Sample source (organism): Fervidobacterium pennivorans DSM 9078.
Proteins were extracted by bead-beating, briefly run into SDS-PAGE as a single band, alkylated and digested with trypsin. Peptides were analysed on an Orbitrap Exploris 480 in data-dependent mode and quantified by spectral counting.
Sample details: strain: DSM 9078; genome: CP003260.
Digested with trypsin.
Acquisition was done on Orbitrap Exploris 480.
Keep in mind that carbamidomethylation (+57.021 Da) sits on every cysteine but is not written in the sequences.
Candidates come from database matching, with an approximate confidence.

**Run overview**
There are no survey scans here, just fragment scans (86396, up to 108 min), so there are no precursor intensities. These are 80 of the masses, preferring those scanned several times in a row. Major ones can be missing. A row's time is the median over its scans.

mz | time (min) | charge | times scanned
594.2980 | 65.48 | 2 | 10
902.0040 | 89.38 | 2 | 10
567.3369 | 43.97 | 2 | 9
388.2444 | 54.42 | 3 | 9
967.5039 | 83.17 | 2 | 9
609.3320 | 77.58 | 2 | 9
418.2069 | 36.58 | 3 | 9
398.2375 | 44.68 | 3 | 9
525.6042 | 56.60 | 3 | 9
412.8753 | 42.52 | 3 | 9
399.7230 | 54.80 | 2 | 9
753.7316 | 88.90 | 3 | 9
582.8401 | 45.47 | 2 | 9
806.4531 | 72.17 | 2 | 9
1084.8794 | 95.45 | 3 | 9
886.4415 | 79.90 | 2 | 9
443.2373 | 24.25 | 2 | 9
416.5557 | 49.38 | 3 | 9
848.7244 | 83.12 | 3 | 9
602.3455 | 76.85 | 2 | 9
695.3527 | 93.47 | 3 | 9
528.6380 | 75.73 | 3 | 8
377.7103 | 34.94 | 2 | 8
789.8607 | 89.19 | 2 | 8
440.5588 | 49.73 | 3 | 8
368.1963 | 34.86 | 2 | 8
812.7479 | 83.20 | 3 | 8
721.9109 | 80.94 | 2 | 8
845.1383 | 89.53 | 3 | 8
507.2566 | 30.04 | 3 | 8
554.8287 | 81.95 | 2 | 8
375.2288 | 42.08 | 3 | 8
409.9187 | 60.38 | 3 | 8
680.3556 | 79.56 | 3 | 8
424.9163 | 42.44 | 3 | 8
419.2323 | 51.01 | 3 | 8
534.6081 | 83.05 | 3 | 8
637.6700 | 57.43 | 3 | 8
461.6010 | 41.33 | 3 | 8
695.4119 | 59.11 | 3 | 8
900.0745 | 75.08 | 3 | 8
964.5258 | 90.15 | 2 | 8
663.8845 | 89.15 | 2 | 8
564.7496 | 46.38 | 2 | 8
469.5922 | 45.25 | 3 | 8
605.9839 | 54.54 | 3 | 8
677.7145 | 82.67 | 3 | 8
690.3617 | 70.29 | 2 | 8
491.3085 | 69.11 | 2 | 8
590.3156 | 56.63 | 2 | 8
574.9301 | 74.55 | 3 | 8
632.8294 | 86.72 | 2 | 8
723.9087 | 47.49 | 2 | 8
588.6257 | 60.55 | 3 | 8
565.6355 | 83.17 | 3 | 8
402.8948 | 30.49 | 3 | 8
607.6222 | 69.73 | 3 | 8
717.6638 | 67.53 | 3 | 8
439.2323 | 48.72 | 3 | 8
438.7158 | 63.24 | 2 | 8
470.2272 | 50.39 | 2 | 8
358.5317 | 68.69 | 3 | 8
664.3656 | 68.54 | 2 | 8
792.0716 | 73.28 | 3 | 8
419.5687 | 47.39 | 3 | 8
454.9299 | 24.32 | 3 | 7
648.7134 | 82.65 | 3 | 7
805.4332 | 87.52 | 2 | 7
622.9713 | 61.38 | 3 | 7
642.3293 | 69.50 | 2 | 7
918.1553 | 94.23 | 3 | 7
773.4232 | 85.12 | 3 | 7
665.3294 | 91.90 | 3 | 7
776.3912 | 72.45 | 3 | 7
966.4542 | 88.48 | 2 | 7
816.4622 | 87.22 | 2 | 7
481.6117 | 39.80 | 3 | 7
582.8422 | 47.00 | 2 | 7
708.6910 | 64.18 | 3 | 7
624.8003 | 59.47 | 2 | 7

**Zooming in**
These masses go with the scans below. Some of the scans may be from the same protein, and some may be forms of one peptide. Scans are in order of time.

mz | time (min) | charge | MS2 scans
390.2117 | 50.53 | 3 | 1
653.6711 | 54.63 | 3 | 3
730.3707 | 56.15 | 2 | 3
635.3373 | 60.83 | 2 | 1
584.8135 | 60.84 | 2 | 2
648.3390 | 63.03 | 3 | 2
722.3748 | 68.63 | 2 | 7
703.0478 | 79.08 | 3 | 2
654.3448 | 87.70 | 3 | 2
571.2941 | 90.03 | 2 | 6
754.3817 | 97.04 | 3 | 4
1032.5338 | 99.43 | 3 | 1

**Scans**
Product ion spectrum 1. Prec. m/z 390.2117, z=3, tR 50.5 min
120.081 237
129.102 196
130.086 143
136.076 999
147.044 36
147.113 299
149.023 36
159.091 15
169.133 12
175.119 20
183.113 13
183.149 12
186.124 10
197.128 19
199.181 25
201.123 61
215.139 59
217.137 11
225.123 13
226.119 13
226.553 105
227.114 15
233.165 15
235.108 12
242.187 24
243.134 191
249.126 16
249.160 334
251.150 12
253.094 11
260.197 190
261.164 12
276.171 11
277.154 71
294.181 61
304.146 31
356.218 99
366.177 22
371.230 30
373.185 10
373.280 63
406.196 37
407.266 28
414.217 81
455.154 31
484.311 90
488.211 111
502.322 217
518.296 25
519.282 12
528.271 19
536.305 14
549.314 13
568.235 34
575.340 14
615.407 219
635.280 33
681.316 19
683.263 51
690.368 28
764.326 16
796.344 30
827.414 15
Best hit: LDIHDSDILK
How sure: 99%
Competing matches: none
From: Uncharacterized protein (Ferpe_1916, H9UEM2)
Assigned peaks: 147.113 [y1]; 260.197 [y2]; 373.280 [y3]; 575.340 [y5]; 690.368 [y6]; 827.414 [y7]; 414.217 [y7 2+]; 528.271 [y9 2+]; 681.316 [b6]; 796.344 [b7]; 129.102 [y1-H2O]; 130.086 [y1-NH3]; 242.187 [y2-H2O]; 201.123 [a2]; 366.177 [DIH internal]; 455.154 [HDSD internal]

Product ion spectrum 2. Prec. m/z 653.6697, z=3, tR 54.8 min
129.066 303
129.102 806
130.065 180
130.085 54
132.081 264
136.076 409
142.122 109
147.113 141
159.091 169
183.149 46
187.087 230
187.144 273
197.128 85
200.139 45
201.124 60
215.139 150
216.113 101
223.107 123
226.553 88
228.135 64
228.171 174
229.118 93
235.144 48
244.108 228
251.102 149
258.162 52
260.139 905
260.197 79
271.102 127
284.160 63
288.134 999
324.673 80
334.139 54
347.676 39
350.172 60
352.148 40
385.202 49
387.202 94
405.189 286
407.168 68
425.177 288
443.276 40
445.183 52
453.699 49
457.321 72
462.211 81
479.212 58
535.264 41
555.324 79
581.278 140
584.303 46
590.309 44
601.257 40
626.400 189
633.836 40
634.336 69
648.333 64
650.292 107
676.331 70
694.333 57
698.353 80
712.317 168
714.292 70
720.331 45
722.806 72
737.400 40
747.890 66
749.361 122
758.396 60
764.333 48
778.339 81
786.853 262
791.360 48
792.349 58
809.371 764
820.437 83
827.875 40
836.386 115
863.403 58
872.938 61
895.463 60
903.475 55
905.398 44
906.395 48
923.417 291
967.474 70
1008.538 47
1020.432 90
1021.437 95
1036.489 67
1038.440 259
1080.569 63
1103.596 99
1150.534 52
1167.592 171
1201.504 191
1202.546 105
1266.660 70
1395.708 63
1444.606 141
Best hit: ITSYVEVSLM(ox)SSKEEIK
How sure: 99%
Competing matches: none
From: Uncharacterized protein (Ferpe_1916, H9UEM2)
Assigned peaks: 147.113 [y1]; 260.197 [y2]; 820.437 [y7]; 967.474 [y8]; 1080.569 [y9]; 1167.592 [y10]; 584.303 [y10 2+]; 1266.660 [y11]; 633.836 [y11 2+]; 1395.708 [y12]; 698.353 [y12 2+]; 747.890 [y13 2+]; 872.938 [y15 2+]; 215.139 [b2]; 129.102 [y1-H2O]; 130.085 [y1-NH3]; 903.475 [y8-CH4SO]; 1103.596 [y10-CH4SO]; 197.128 [b2-H2O]; 284.160 [b3-H2O]; 187.144 [a2]; 136.076 [imm(Y)]

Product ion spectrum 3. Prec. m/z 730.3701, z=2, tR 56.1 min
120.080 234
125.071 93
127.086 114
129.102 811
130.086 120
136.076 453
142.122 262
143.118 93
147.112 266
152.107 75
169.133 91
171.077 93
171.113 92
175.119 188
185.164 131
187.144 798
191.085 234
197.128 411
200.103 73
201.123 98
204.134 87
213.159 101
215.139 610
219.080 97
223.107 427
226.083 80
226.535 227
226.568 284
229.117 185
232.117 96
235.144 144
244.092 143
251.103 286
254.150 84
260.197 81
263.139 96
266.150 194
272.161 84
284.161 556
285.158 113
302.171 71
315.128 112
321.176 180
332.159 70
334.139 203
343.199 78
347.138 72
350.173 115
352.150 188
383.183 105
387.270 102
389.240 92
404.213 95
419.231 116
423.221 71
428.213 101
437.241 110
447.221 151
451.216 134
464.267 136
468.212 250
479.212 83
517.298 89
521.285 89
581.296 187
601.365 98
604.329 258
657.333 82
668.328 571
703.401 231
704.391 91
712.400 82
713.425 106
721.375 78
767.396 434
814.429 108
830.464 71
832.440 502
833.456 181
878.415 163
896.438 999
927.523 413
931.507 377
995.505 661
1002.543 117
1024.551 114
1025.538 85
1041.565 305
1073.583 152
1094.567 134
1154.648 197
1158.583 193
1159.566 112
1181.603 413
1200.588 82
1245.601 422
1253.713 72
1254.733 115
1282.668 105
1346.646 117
Relative to scan 2, the neutral mass is about 499.26 Da lighter. Recurring here: scan 2's b2 and y1. Moved by the same mass: that scan's y7 to 321.176 (y3 here), y8 to 468.212 (y4 here), y9 to 581.296 (y5 here), y10 to 668.328 (y6 here), y11 to 767.396 (y7 here).
Best hit: ITSYVEVSLM(ox)SSK
How sure: 99%
Competing matches: none
From: Uncharacterized protein (Ferpe_1916, H9UEM2)
Assigned peaks: 147.112 [y1]; 321.176 [y3]; 468.212 [y4]; 581.296 [y5]; 668.328 [y6]; 767.396 [y7]; 896.438 [y8]; 995.505 [y9]; 1245.601 [y11]; 1346.646 [y12]; 215.139 [b2]; 302.171 [b3]; 129.102 [y1-H2O]; 130.086 [y1-NH3]; 404.213 [y4-CH4SO]; 517.298 [y5-CH4SO]; 604.329 [y6-CH4SO]; 703.401 [y7-CH4SO]; 832.440 [y8-CH4SO]; 931.507 [y9-CH4SO]; 1094.567 [y10-CH4SO]; 1181.603 [y11-CH4SO]; 197.128 [b2-H2O]; 284.161 [b3-H2O]; 447.221 [b4-H2O]; 187.144 [a2]; 332.159 [SYV-H2O internal]; 334.139 [TSY-H2O internal]; 350.173 [SYV internal]; 352.150 [TSY internal]; 451.216 [TSYV internal]; 479.212 [SYVE internal]; 136.076 [imm(Y)]
Another precursor seems to contribute: M(ox)AQENGADVVINPAEKDLVR [z=3] - 175.119 [y1]; 219.080 [b2]; 347.138 [b3]; 387.270 [y3]; 927.523 [y8]; 1041.565 [y9]; 1154.648 [y10]; 1253.713 [y11]

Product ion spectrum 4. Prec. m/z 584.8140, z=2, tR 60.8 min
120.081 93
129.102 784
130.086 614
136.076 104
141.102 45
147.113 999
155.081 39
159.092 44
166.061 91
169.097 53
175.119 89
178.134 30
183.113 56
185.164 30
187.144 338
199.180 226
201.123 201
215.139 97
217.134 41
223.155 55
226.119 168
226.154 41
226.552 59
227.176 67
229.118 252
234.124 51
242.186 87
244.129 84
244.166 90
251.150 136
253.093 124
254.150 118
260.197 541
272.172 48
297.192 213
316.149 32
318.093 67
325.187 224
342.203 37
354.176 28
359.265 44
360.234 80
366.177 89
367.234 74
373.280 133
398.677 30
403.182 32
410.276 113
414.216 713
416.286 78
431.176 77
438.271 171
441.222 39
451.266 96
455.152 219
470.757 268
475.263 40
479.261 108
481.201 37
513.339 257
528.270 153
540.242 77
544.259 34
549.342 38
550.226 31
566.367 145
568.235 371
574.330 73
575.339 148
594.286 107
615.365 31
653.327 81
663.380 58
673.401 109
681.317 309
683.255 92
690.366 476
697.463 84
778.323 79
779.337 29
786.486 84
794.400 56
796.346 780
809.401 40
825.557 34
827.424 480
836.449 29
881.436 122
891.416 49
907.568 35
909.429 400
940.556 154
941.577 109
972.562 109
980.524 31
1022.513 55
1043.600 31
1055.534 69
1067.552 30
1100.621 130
Same neutral mass as scan 1, in a different charge state, but 10 min later. Shared peaks include scan 1's y1, y2, y3, y5, y6, y7, y7 2+ and y9 2+.
Best hit: LDIHDSDILK
How sure: 99%
Competing matches: none
From: Uncharacterized protein (Ferpe_1916, H9UEM2)
Assigned peaks: 147.113 [y1]; 260.197 [y2]; 373.280 [y3]; 575.339 [y5]; 690.366 [y6]; 827.424 [y7]; 414.216 [y7 2+]; 470.757 [y8 2+]; 1055.534 [y9]; 528.270 [y9 2+]; 229.118 [b2]; 342.203 [b3]; 479.261 [b4]; 594.286 [b5]; 681.317 [b6]; 796.346 [b7]; 398.677 [b7 2+]; 909.429 [b8]; 1022.513 [b9]; 129.102 [y1-H2O]; 130.086 [y1-NH3]; 242.186 [y2-H2O]; 891.416 [b8-H2O]; 201.123 [a2]; 451.266 [a4]; 653.327 [a6]; 881.436 [a8]; 199.180 [IL-CO internal]; 223.155 [IH-CO internal]; 227.176 [IL internal]; 251.150 [IH internal]; 253.093 [HD internal]; 316.149 [SDI internal]; 318.093 [DSD internal]; 366.177 [DIH internal]; 431.176 [DSDI internal]; 455.152 [HDSD internal]; 481.201 [DIHD internal]

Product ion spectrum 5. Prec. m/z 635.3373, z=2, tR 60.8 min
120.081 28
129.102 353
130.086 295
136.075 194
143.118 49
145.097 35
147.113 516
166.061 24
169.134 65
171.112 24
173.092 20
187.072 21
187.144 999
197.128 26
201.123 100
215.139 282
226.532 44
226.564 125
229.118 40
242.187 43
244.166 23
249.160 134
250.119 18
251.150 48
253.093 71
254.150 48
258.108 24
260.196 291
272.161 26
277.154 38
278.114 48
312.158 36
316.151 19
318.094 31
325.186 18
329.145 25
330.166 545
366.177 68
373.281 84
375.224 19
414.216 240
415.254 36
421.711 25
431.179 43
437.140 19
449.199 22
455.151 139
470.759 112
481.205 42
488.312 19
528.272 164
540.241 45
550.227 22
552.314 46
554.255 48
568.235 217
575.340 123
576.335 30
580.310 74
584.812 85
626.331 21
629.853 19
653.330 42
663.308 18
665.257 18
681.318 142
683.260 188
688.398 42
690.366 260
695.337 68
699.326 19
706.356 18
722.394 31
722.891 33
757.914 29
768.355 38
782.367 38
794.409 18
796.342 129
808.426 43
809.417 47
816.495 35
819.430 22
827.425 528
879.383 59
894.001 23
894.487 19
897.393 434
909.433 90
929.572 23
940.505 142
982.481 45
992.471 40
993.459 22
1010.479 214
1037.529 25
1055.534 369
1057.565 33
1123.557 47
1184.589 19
Compared with scan 4, the neutral mass is about 101.05 Da heavier. Recurring here: scan 4's y3, y5, y6, y7, y7 2+, y8 2+, y9 and y9 2+. Shifted by that mass: that scan's b2 to 330.166 (b3 here), b4 to 580.310 (b5 here), b5 to 695.337 (b6 here), b6 to 782.367 (b7 here), b7 to 897.393 (b8 here).
Best hit: TLDIHDSDILK
How sure: 99%
Competing matches: none
From: Uncharacterized protein (Ferpe_1916, H9UEM2)
Assigned peaks: 147.113 [y1]; 260.196 [y2]; 373.281 [y3]; 488.312 [y4]; 575.340 [y5]; 690.366 [y6]; 827.425 [y7]; 414.216 [y7 2+]; 940.505 [y8]; 470.759 [y8 2+]; 1055.534 [y9]; 528.272 [y9 2+]; 584.812 [y10 2+]; 215.139 [b2]; 330.166 [b3]; 580.310 [b5]; 695.337 [b6]; 782.367 [b7]; 897.393 [b8]; 449.199 [b8 2+]; 1010.479 [b9]; 1123.557 [b10]; 129.102 [y1-H2O]; 130.086 [y1-NH3]; 242.187 [y2-H2O]; 809.417 [y7-H2O]; 1037.529 [y9-H2O]; 197.128 [b2-H2O]; 312.158 [b3-H2O]; 879.383 [b8-H2O]; 992.471 [b9-H2O]; 187.144 [a2]; 552.314 [a5]; 982.481 [a9]; 626.331 [p-H2O 2+]; 201.123 [LD-CO internal]; 229.118 [LD internal]; 251.150 [IH internal]; 253.093 [HD internal]; 316.151 [SDI internal]; 318.094 [DSD internal]; 366.177 [DIH internal]; 431.179 [DSDI internal]; 455.151 [HDSD internal]; 481.205 [DIHD internal]

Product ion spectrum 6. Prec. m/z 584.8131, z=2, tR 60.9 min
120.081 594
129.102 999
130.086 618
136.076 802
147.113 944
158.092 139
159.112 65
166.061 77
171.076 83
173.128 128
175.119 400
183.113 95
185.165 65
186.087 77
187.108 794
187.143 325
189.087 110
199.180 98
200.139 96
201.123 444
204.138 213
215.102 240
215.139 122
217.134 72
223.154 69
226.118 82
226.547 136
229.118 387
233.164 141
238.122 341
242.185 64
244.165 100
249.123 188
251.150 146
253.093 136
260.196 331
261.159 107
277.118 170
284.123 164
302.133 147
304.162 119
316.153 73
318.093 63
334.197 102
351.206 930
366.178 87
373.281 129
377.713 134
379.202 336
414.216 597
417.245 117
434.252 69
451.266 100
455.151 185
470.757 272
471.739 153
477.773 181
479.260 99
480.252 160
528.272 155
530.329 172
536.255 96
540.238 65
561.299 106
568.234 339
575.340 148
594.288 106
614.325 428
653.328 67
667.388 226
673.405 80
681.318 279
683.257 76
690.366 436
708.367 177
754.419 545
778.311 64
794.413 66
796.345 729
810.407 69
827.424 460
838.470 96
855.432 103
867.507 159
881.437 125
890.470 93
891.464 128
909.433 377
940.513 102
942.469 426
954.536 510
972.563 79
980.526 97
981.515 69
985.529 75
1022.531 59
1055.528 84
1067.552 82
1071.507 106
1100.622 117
Same neutral mass as scan 1, in a different charge state, but 10 min later. The peaks in common include that scan's y1, y2, y3, y5, y6, y7, y7 2+ and y9 2+.
Best hit: LDIHDSDILK
How sure: 99%
Competing matches: none
From: Uncharacterized protein (Ferpe_1916, H9UEM2)
Assigned peaks: 147.113 [y1]; 260.196 [y2]; 373.281 [y3]; 575.340 [y5]; 690.366 [y6]; 827.424 [y7]; 414.216 [y7 2+]; 940.513 [y8]; 470.757 [y8 2+]; 1055.528 [y9]; 528.272 [y9 2+]; 229.118 [b2]; 479.260 [b4]; 594.288 [b5]; 681.318 [b6]; 796.345 [b7]; 909.433 [b8]; 129.102 [y1-H2O]; 130.086 [y1-NH3]; 242.185 [y2-H2O]; 201.123 [a2]; 451.266 [a4]; 653.328 [a6]; 881.437 [a8]; 318.093 [DSD internal]; 366.178 [DIH internal]; 455.151 [HDSD internal]

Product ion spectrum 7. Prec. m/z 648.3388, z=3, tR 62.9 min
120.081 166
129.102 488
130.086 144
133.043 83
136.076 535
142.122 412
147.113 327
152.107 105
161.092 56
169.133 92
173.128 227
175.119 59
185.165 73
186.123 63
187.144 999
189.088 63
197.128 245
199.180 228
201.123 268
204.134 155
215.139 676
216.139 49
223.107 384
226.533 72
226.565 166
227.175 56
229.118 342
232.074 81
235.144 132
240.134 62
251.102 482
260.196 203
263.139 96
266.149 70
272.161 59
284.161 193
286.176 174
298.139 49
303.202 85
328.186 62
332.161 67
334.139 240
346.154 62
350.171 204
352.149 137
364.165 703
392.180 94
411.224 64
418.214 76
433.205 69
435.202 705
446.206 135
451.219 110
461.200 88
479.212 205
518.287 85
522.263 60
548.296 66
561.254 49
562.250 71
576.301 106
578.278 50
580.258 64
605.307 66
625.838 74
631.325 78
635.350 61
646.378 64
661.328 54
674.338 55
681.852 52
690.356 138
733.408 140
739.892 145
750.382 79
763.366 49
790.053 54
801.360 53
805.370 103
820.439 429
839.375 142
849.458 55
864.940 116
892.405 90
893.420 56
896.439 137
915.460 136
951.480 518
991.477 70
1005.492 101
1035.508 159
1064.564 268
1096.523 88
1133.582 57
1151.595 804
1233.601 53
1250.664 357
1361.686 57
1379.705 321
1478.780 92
Relative to scan 2, the neutral mass is about 15.99 Da lighter. Shared peaks include that scan's b2, y1, y2 and y7. Moved by the same mass, divided by the ion's charge: that scan's y8 to 951.480, y9 to 1064.564, y10 to 1151.595, y10 2+ to 576.301, y11 to 1250.664.
Best hit: ITSYVEVSLMSSKEEIK
How sure: 99%
Competing matches: none
From: Uncharacterized protein (Ferpe_1916, H9UEM2)
Assigned peaks: 147.113 [y1]; 260.196 [y2]; 518.287 [y4]; 646.378 [y5]; 733.408 [y6]; 820.439 [y7]; 951.480 [y8]; 1064.564 [y9]; 1151.595 [y10]; 576.301 [y10 2+]; 1250.664 [y11]; 625.838 [y11 2+]; 1379.705 [y12]; 690.356 [y12 2+]; 1478.780 [y13]; 739.892 [y13 2+]; 864.940 [y15 2+]; 915.460 [y16 2+]; 215.139 [b2]; 129.102 [y1-H2O]; 130.086 [y1-NH3]; 1133.582 [y10-H2O]; 1361.686 [y12-H2O]; 197.128 [b2-H2O]; 284.161 [b3-H2O]; 187.144 [a2]; 161.092 [TS-CO internal]; 173.128 [SL-CO internal]; 189.088 [TS internal]; 201.123 [SL internal]; 223.107 [SY-CO internal]; 229.118 [VE internal]; 235.144 [YV-CO internal]; 251.102 [SY internal]; 263.139 [YV internal]; 328.186 [VEV internal]; 332.161 [SLM internal]; 334.139 [TSY-H2O internal]; 350.171 [SYV internal]; 352.149 [TSY internal]; 392.180 [YVE internal]; 451.219 [TSYV internal]; 479.212 [SYVE internal]; 136.076 [imm(Y)]

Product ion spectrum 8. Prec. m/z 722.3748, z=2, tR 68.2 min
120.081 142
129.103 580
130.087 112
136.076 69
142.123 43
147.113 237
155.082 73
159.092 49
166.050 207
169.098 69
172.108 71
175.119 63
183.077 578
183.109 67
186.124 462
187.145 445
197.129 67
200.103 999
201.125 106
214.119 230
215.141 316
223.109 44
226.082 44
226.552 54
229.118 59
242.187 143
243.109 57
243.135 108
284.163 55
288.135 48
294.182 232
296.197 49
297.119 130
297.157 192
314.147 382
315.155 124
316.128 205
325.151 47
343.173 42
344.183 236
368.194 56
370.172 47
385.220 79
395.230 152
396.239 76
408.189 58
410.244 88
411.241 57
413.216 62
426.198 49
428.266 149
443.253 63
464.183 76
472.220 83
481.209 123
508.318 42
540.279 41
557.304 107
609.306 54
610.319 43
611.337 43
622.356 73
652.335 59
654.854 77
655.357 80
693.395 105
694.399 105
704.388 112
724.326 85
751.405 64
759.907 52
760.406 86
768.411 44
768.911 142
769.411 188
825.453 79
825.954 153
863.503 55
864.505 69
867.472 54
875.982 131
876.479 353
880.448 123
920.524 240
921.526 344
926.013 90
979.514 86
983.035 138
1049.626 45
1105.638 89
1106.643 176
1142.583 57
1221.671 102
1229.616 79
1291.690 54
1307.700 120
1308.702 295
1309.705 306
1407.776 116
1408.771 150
Against scan 3, the neutral mass is about 15.99 Da lighter. Shared peaks include that scan's b2 and y1. Shifted by that mass: scan 3's y6 to 652.335, y7 to 751.405, y8 to 880.448, y9 to 979.514, y11 to 1229.616.
Best hit: ITSYVEVSLMSSK
How sure: 90%
Competing matches: none
From: Uncharacterized protein (Ferpe_1916, H9UEM2)
Assigned peaks: 147.113 [y1]; 652.335 [y6]; 751.405 [y7]; 880.448 [y8]; 979.514 [y9]; 1142.583 [y10]; 1229.616 [y11]; 215.141 [b2]; 129.103 [y1-H2O]; 130.087 [y1-NH3]; 197.129 [b2-H2O]; 284.163 [b3-H2O]; 187.145 [a2]; 136.076 [imm(Y)]

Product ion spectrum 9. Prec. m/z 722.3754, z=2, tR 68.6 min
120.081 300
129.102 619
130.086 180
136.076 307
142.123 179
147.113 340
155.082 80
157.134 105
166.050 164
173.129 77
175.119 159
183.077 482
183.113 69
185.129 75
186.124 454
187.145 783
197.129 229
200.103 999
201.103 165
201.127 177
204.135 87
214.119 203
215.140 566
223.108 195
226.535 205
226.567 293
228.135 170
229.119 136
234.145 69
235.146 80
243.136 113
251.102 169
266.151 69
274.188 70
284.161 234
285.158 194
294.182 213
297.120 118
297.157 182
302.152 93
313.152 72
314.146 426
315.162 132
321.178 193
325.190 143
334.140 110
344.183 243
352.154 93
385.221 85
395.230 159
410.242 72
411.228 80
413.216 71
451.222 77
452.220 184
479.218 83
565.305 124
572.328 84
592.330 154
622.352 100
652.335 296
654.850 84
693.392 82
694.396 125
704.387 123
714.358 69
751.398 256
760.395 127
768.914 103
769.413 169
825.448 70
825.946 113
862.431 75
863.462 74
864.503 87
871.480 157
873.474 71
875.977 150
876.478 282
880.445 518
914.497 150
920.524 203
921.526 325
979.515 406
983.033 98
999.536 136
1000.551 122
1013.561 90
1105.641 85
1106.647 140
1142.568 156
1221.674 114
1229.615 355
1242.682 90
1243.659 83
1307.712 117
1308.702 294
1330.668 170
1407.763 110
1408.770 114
Same precursor as scan 8 and at about the same time. Recurring here: that scan's b2, y1, y6, y7, y8, y9, y10 and y11.
Best hit: ITSYVEVSLMSSK
How sure: 99%
Competing matches: none
From: Uncharacterized protein (Ferpe_1916, H9UEM2)
Assigned peaks: 147.113 [y1]; 234.145 [y2]; 321.178 [y3]; 452.220 [y4]; 565.305 [y5]; 652.335 [y6]; 751.398 [y7]; 880.445 [y8]; 979.515 [y9]; 1142.568 [y10]; 1229.615 [y11]; 1330.668 [y12]; 215.140 [b2]; 129.102 [y1-H2O]; 130.086 [y1-NH3]; 862.431 [y8-H2O]; 197.129 [b2-H2O]; 284.161 [b3-H2O]; 187.145 [a2]; 334.140 [TSY-H2O internal]; 352.154 [TSY internal]; 451.222 [TSYV internal]; 479.218 [SYVE internal]; 136.076 [imm(Y)]

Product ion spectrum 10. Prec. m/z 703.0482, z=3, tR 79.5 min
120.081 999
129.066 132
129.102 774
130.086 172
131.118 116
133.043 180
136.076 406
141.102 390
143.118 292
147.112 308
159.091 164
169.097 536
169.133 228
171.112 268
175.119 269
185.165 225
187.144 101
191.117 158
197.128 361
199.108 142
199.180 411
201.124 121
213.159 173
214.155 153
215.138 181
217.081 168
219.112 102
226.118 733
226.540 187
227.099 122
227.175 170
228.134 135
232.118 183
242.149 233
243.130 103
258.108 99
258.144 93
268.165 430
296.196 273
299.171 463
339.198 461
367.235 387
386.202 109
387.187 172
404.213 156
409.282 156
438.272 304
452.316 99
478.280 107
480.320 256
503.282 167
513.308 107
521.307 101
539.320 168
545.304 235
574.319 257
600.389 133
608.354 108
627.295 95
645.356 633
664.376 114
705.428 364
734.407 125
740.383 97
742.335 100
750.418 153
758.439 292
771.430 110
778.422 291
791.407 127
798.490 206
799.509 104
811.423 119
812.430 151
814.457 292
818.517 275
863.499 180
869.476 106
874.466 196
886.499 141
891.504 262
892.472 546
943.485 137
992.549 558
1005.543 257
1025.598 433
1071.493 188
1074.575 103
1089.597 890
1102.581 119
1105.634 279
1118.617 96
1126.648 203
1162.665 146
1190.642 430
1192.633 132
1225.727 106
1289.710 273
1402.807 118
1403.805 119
Best hit: KIYDTLGTLSEQIAAVQEK
How sure: 99%
Competing matches: none
From: Uncharacterized protein (Ferpe_1916, H9UEM2)
Assigned peaks: 147.112 [y1]; 404.213 [y3]; 503.282 [y4]; 574.319 [y5]; 645.356 [y6]; 758.439 [y7]; 886.499 [y8]; 1102.581 [y10]; 734.407 [b6]; 892.472 [b8]; 129.102 [y1-H2O]; 130.086 [y1-NH3]; 258.144 [y2-H2O]; 386.202 [y3-H2O]; 387.187 [y3-NH3]; 869.476 [y8-NH3]; 874.466 [b8-H2O]; 1074.575 [b10-H2O]; 136.076 [imm(Y)]

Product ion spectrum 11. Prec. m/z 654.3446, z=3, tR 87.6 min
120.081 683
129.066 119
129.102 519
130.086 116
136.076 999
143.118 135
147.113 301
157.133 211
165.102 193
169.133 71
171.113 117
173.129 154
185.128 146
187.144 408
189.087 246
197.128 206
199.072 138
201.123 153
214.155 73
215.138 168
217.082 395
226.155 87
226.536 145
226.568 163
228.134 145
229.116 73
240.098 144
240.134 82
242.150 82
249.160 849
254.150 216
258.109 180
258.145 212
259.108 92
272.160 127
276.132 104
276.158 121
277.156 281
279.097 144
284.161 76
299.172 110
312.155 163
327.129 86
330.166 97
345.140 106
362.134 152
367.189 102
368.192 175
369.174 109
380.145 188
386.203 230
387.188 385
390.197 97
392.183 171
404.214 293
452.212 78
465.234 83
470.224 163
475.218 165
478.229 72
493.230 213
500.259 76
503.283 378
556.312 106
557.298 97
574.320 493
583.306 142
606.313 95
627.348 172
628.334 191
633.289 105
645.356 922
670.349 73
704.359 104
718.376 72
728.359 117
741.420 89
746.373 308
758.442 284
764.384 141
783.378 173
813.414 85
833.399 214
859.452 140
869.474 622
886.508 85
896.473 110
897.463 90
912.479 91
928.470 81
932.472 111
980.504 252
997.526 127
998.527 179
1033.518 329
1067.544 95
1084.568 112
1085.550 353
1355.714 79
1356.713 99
Best hit: IYDTLGTLSE(-h2o)QIAAVQEK
How sure: 45%
Competing matches: IYDTLGTLS(-h2o)EQIAAVQEK [30%]; IYDTLGT(-h2o)LSEQIAAVQEK [15%]
The site of the modification is ambiguous.
From: Uncharacterized protein (Ferpe_1916, H9UEM2)
Assigned peaks for the first candidate: 147.113 [y1]; 276.158 [y2]; 404.214 [y3]; 503.283 [y4]; 574.320 [y5]; 645.356 [y6]; 758.442 [y7]; 886.508 [y8]; 997.526 [y9]; 1084.568 [y10]; 1355.714 [y13]; 277.156 [b2]; 392.183 [b3]; 493.230 [b4]; 606.313 [b5]; 764.384 [b7]; 129.102 [y1-H2O]; 130.086 [y1-NH3]; 258.145 [y2-H2O]; 386.203 [y3-H2O]; 387.188 [y3-NH3]; 556.312 [y5-H2O]; 557.298 [y5-NH3]; 627.348 [y6-H2O]; 628.334 [y6-NH3]; 741.420 [y7-NH3]; 869.474 [y8-NH3]; 980.504 [y9-NH3]; 1067.544 [y10-NH3]; 475.218 [b4-H2O]; 746.373 [b7-H2O]; 859.452 [b8-H2O]; 249.160 [a2]; 465.234 [a4]; 143.118 [LG-CO internal]; 157.133 [IA-CO internal]; 171.113 [LG internal]; 173.129 [LS-CO internal]; 185.128 [IA internal]; 187.144 [TL-CO internal]; 189.087 [DT-CO internal]; 197.128 [TL-H2O internal]; 199.072 [SE(-h2o) internal]; 201.123 [LS internal]; 214.155 [QI-CO internal]; 215.138 [TL internal]; 217.082 [DT internal]; 228.134 [VQ internal]; 240.098 [E(-h2o)Q internal]; 242.150 [QI internal]; 254.150 [TLG-H2O internal]; 258.109 [QE internal]; 272.160 [TLG internal]; 279.097 [YD internal]; 299.172 [AVQ internal]; 312.155 [LSE(-h2o) internal]; 327.129 [SE(-h2o)Q internal]; 330.166 [DTL internal]; 362.134 [YDT-H2O internal]; 380.145 [YDT internal]; 136.076 [imm(Y)]; 1356.713 [y13 isotope]

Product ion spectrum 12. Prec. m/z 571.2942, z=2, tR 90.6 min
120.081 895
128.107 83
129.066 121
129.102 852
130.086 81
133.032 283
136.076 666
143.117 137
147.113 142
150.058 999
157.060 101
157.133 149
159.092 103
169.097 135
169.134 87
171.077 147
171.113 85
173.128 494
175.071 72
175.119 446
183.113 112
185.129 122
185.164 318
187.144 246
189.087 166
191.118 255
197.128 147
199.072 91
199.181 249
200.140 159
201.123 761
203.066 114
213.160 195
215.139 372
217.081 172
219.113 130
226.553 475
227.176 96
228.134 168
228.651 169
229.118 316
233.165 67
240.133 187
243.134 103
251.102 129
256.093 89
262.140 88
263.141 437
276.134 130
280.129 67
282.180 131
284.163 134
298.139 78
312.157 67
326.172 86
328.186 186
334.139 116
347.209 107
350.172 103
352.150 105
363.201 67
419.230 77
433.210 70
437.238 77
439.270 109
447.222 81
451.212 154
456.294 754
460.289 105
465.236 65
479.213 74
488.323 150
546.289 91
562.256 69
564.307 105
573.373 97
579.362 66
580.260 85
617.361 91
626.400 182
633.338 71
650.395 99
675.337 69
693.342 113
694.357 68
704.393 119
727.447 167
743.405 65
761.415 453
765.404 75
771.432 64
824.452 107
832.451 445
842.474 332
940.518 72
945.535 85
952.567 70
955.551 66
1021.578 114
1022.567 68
Compared with scan 9, this peptide measures about 302.16 Da lighter. The peaks in common include that scan's b2. Moved by the same mass: scan 9's y4 to 150.058 (y1 here), y5 to 263.141 (y2 here), y6 to 350.172 (y3 here).
Best hit: ITSYVEVSLM
How sure: 99%
Competing matches: none
From: Uncharacterized protein (Ferpe_1916, H9UEM2)
Assigned peaks: 150.058 [y1]; 263.141 [y2]; 350.172 [y3]; 215.139 [b2]; 465.236 [b4]; 564.307 [b5]; 693.342 [b6]; 197.128 [b2-H2O]; 284.163 [b3-H2O]; 447.222 [b4-H2O]; 546.289 [b5-H2O]; 675.337 [b6-H2O]; 187.144 [a2]; 437.238 [a4]; 136.076 [imm(Y)]

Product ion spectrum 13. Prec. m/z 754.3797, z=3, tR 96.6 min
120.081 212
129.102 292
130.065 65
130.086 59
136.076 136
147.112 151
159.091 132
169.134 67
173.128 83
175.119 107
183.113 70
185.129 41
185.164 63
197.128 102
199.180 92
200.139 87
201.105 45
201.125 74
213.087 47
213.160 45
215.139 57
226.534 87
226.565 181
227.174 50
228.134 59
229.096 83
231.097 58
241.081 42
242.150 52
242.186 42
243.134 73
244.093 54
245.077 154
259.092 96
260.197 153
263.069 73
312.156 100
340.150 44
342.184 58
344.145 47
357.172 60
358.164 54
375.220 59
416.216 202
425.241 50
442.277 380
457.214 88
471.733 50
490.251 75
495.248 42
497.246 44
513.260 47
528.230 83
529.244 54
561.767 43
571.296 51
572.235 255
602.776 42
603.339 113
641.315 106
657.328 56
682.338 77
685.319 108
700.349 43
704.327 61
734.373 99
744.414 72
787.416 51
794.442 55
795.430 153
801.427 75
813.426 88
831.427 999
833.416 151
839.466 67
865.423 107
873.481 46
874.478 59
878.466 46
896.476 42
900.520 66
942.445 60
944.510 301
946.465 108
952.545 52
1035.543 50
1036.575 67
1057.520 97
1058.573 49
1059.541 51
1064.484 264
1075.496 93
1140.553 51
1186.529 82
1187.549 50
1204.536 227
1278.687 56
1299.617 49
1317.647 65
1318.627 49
Best hit: EEIKAELM(ox)DEILPMLDDIK
How sure: 99%
Competing matches: none
From: Uncharacterized protein (Ferpe_1916, H9UEM2)
Assigned peaks: 147.112 [y1]; 260.197 [y2]; 375.220 [y3]; 490.251 [y4]; 603.339 [y5]; 734.373 [y6]; 831.427 [y7]; 416.216 [y7 2+]; 944.510 [y8]; 259.092 [b2]; 700.349 [b6]; 813.426 [b7]; 1075.496 [b9]; 1204.536 [b10]; 602.776 [b10 2+]; 129.102 [y1-H2O]; 130.086 [y1-NH3]; 242.186 [y2-H2O]; 241.081 [b2-H2O]; 682.338 [b6-H2O]; 795.430 [b7-H2O]; 896.476 [b8-CH4SO]; 471.733 [b8-H2O 2+]; 529.244 [b9-H2O 2+]; 1186.529 [b10-H2O]; 1299.617 [b11-H2O]; 231.097 [a2]; 342.184 [LPM internal]; 344.145 [LDD internal]; 457.214 [PMLD internal]; 572.235 [PMLDD internal]; 685.319 [PMLDDI internal]

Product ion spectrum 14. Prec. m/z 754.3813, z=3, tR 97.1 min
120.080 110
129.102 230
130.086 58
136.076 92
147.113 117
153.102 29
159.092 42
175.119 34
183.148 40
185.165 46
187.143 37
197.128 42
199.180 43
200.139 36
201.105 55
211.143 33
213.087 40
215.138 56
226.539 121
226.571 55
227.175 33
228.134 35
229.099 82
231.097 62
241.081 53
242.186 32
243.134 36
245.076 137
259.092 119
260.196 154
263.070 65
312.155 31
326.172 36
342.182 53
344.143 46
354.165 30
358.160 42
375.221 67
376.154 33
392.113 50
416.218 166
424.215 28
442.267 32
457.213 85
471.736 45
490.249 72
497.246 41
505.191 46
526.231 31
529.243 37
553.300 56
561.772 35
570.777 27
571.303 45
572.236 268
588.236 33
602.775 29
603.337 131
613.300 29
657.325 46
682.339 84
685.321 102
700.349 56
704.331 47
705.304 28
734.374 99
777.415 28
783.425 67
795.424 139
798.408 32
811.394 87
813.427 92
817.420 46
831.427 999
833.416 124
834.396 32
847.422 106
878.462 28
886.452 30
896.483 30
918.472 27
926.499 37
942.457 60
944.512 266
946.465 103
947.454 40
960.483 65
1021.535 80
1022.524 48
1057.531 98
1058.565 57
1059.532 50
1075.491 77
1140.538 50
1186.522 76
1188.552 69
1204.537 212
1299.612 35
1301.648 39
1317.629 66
The same precursor as scan 13. Recurring here: scan 13's y2, y3, y4, y5, y6, y7, y7 2+ and y8.
Best hit: EEIKAELM(ox)DEILPMLDDIK
How sure: 99%
Competing matches: none
From: Uncharacterized protein (Ferpe_1916, H9UEM2)
Assigned peaks: 147.113 [y1]; 260.196 [y2]; 375.221 [y3]; 490.249 [y4]; 603.337 [y5]; 734.374 [y6]; 831.427 [y7]; 416.218 [y7 2+]; 944.512 [y8]; 1301.648 [y11]; 259.092 [b2]; 571.303 [b5]; 700.349 [b6]; 813.427 [b7]; 960.483 [b8]; 1075.491 [b9]; 1204.537 [b10]; 602.775 [b10 2+]; 1317.629 [b11]; 886.452 [b15 2+]; 129.102 [y1-H2O]; 130.086 [y1-NH3]; 242.186 [y2-H2O]; 926.499 [y8-H2O]; 1057.531 [y18-H2O 2+]; 241.081 [b2-H2O]; 354.165 [b3-H2O]; 553.300 [b5-H2O]; 682.339 [b6-H2O]; 795.424 [b7-H2O]; 942.457 [b8-H2O]; 471.736 [b8-H2O 2+]; 529.243 [b9-H2O 2+]; 1140.538 [b10-CH4SO]; 1186.522 [b10-H2O]; 1299.612 [b11-H2O]; 231.097 [a2]; 183.148 [LP-CO internal]; 199.180 [IL-CO internal]; 200.139 [KA internal]; 201.105 [PM-CO internal]; 211.143 [LP internal]; 215.138 [EI-CO internal]; 227.175 [IL internal]; 229.099 [PM internal]; 243.134 [EI internal]; 245.076 [DE internal]; 263.070 [M(ox)D internal]; 342.182 [LPM internal]; 344.143 [LDD internal]; 358.160 [DEI internal]; 376.154 [LM(ox)D internal]; 392.113 [M(ox)DE internal]; 442.267 [EIKA internal]; 457.213 [PMLD internal]; 572.236 [PMLDD internal]; 685.321 [PMLDDI internal]

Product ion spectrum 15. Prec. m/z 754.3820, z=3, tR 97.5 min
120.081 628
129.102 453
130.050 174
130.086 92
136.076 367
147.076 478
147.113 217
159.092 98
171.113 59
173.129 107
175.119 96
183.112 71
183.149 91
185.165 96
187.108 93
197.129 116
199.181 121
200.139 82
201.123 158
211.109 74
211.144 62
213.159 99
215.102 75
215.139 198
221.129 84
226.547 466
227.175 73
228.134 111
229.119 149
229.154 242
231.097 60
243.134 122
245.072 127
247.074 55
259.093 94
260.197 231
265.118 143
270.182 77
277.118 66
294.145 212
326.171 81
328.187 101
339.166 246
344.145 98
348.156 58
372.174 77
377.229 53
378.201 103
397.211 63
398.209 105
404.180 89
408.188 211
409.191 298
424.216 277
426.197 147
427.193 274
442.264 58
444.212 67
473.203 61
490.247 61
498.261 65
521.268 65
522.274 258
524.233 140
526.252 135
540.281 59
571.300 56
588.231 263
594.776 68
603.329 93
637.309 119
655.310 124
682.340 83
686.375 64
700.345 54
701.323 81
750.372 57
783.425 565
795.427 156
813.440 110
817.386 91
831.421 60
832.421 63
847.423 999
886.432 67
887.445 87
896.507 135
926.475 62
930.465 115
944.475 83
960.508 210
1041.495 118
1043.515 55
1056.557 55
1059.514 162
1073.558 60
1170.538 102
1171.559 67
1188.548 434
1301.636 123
Same precursor as scan 14 and at about the same time. A modification may sit on another residue here, which would move the fragments between the two sites. The peaks in common include that scan's b5, b6, b7, b15 2+, y1, y2, y4 and y5.
Best hit: EEIKAELMDEILPM(ox)LDDIK
How sure: 99%
Competing matches: none
From: Uncharacterized protein (Ferpe_1916, H9UEM2)
Assigned peaks: 147.113 [y1]; 260.197 [y2]; 490.247 [y4]; 603.329 [y5]; 750.372 [y6]; 847.423 [y7]; 424.216 [y7 2+]; 960.508 [y8]; 259.093 [b2]; 372.174 [b3]; 571.300 [b5]; 700.345 [b6]; 813.440 [b7]; 944.475 [b8]; 1059.514 [b9]; 1188.548 [b10]; 594.776 [b10 2+]; 1301.636 [b11]; 886.432 [b15 2+]; 129.102 [y1-H2O]; 130.086 [y1-NH3]; 686.375 [y6-CH4SO]; 783.425 [y7-CH4SO]; 896.507 [y8-CH4SO]; 1056.557 [y9-NH3]; 682.340 [b6-H2O]; 795.427 [b7-H2O]; 398.209 [b7-H2O 2+]; 926.475 [b8-H2O]; 1041.495 [b9-H2O]; 1170.538 [b10-H2O]; 231.097 [a2]; 344.145 [LDD internal]; 442.264 [EIKA internal]; 473.203 [PM(ox)LD internal]; 588.231 [PM(ox)LDD internal]

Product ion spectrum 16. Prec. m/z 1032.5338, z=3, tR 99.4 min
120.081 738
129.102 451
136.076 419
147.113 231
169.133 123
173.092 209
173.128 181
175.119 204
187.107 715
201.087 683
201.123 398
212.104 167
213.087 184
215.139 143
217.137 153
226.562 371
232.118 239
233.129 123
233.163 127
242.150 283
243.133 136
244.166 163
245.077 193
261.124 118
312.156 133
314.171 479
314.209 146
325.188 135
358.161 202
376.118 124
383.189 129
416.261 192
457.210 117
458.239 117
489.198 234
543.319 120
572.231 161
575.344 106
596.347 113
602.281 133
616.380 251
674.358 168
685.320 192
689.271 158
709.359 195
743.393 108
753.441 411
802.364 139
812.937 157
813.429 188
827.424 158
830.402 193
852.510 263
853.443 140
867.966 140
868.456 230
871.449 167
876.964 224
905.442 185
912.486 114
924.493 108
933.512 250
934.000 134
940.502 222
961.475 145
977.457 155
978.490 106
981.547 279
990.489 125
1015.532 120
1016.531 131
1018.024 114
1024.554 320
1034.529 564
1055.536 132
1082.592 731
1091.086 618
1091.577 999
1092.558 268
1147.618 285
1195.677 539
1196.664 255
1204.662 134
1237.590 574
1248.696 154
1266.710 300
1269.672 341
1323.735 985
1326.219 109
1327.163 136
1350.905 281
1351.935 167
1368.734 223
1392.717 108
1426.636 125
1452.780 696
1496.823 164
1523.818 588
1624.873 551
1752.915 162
Compared with scan 5, this peptide measures about 1825.92 Da heavier. The peaks in common include that scan's y1, y5, y7, y8 and y9.
Best hit: AELMDEILPMLDDIKVTLDIHDSDILK
How sure: 99%
Competing matches: none
From: Uncharacterized protein (Ferpe_1916, H9UEM2)
Assigned peaks: 147.113 [y1]; 575.344 [y5]; 827.424 [y7]; 940.502 [y8]; 1055.536 [y9]; 1269.672 [y11]; 1368.734 [y12]; 1496.823 [y13]; 1147.618 [y20 2+]; 201.087 [b2]; 314.171 [b3]; 802.364 [b7]; 129.102 [y1-H2O]; 173.092 [a2]

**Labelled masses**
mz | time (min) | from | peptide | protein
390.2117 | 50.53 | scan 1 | LDIHDSDILK | Uncharacterized protein (H9UEM2)
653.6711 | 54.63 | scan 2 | ITSYVEVSLM(ox)SSKEEIK | Uncharacterized protein (H9UEM2)
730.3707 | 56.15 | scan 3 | ITSYVEVSLM(ox)SSK | Uncharacterized protein (H9UEM2)
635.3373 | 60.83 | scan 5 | TLDIHDSDILK | Uncharacterized protein (H9UEM2)
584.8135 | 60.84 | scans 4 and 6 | LDIHDSDILK | Uncharacterized protein (H9UEM2)
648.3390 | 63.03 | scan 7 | ITSYVEVSLMSSKEEIK | Uncharacterized protein (H9UEM2)
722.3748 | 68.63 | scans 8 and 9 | ITSYVEVSLMSSK | Uncharacterized protein (H9UEM2)
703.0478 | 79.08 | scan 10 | KIYDTLGTLSEQIAAVQEK | Uncharacterized protein (H9UEM2)
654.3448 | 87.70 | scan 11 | IYDTLGTLSE(-h2o)QIAAVQEK (site uncertain) | Uncharacterized protein (H9UEM2)
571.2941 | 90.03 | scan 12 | ITSYVEVSLM | Uncharacterized protein (H9UEM2)
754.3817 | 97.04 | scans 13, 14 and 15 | EEIKAELM(ox)DEILPMLDDIK | Uncharacterized protein (H9UEM2)
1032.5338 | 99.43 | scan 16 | AELMDEILPMLDDIKVTLDIHDSDILK | Uncharacterized protein (H9UEM2)

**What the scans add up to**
- Scans 1, 2, 3, 4, 5, 6, 7, 8, 9, 10, 11, 12, 13, 14, 15 and 16: 9 peptides of Uncharacterized protein (Ferpe_1916, H9UEM2). These scans cover residues 104-165 of its 302 residues.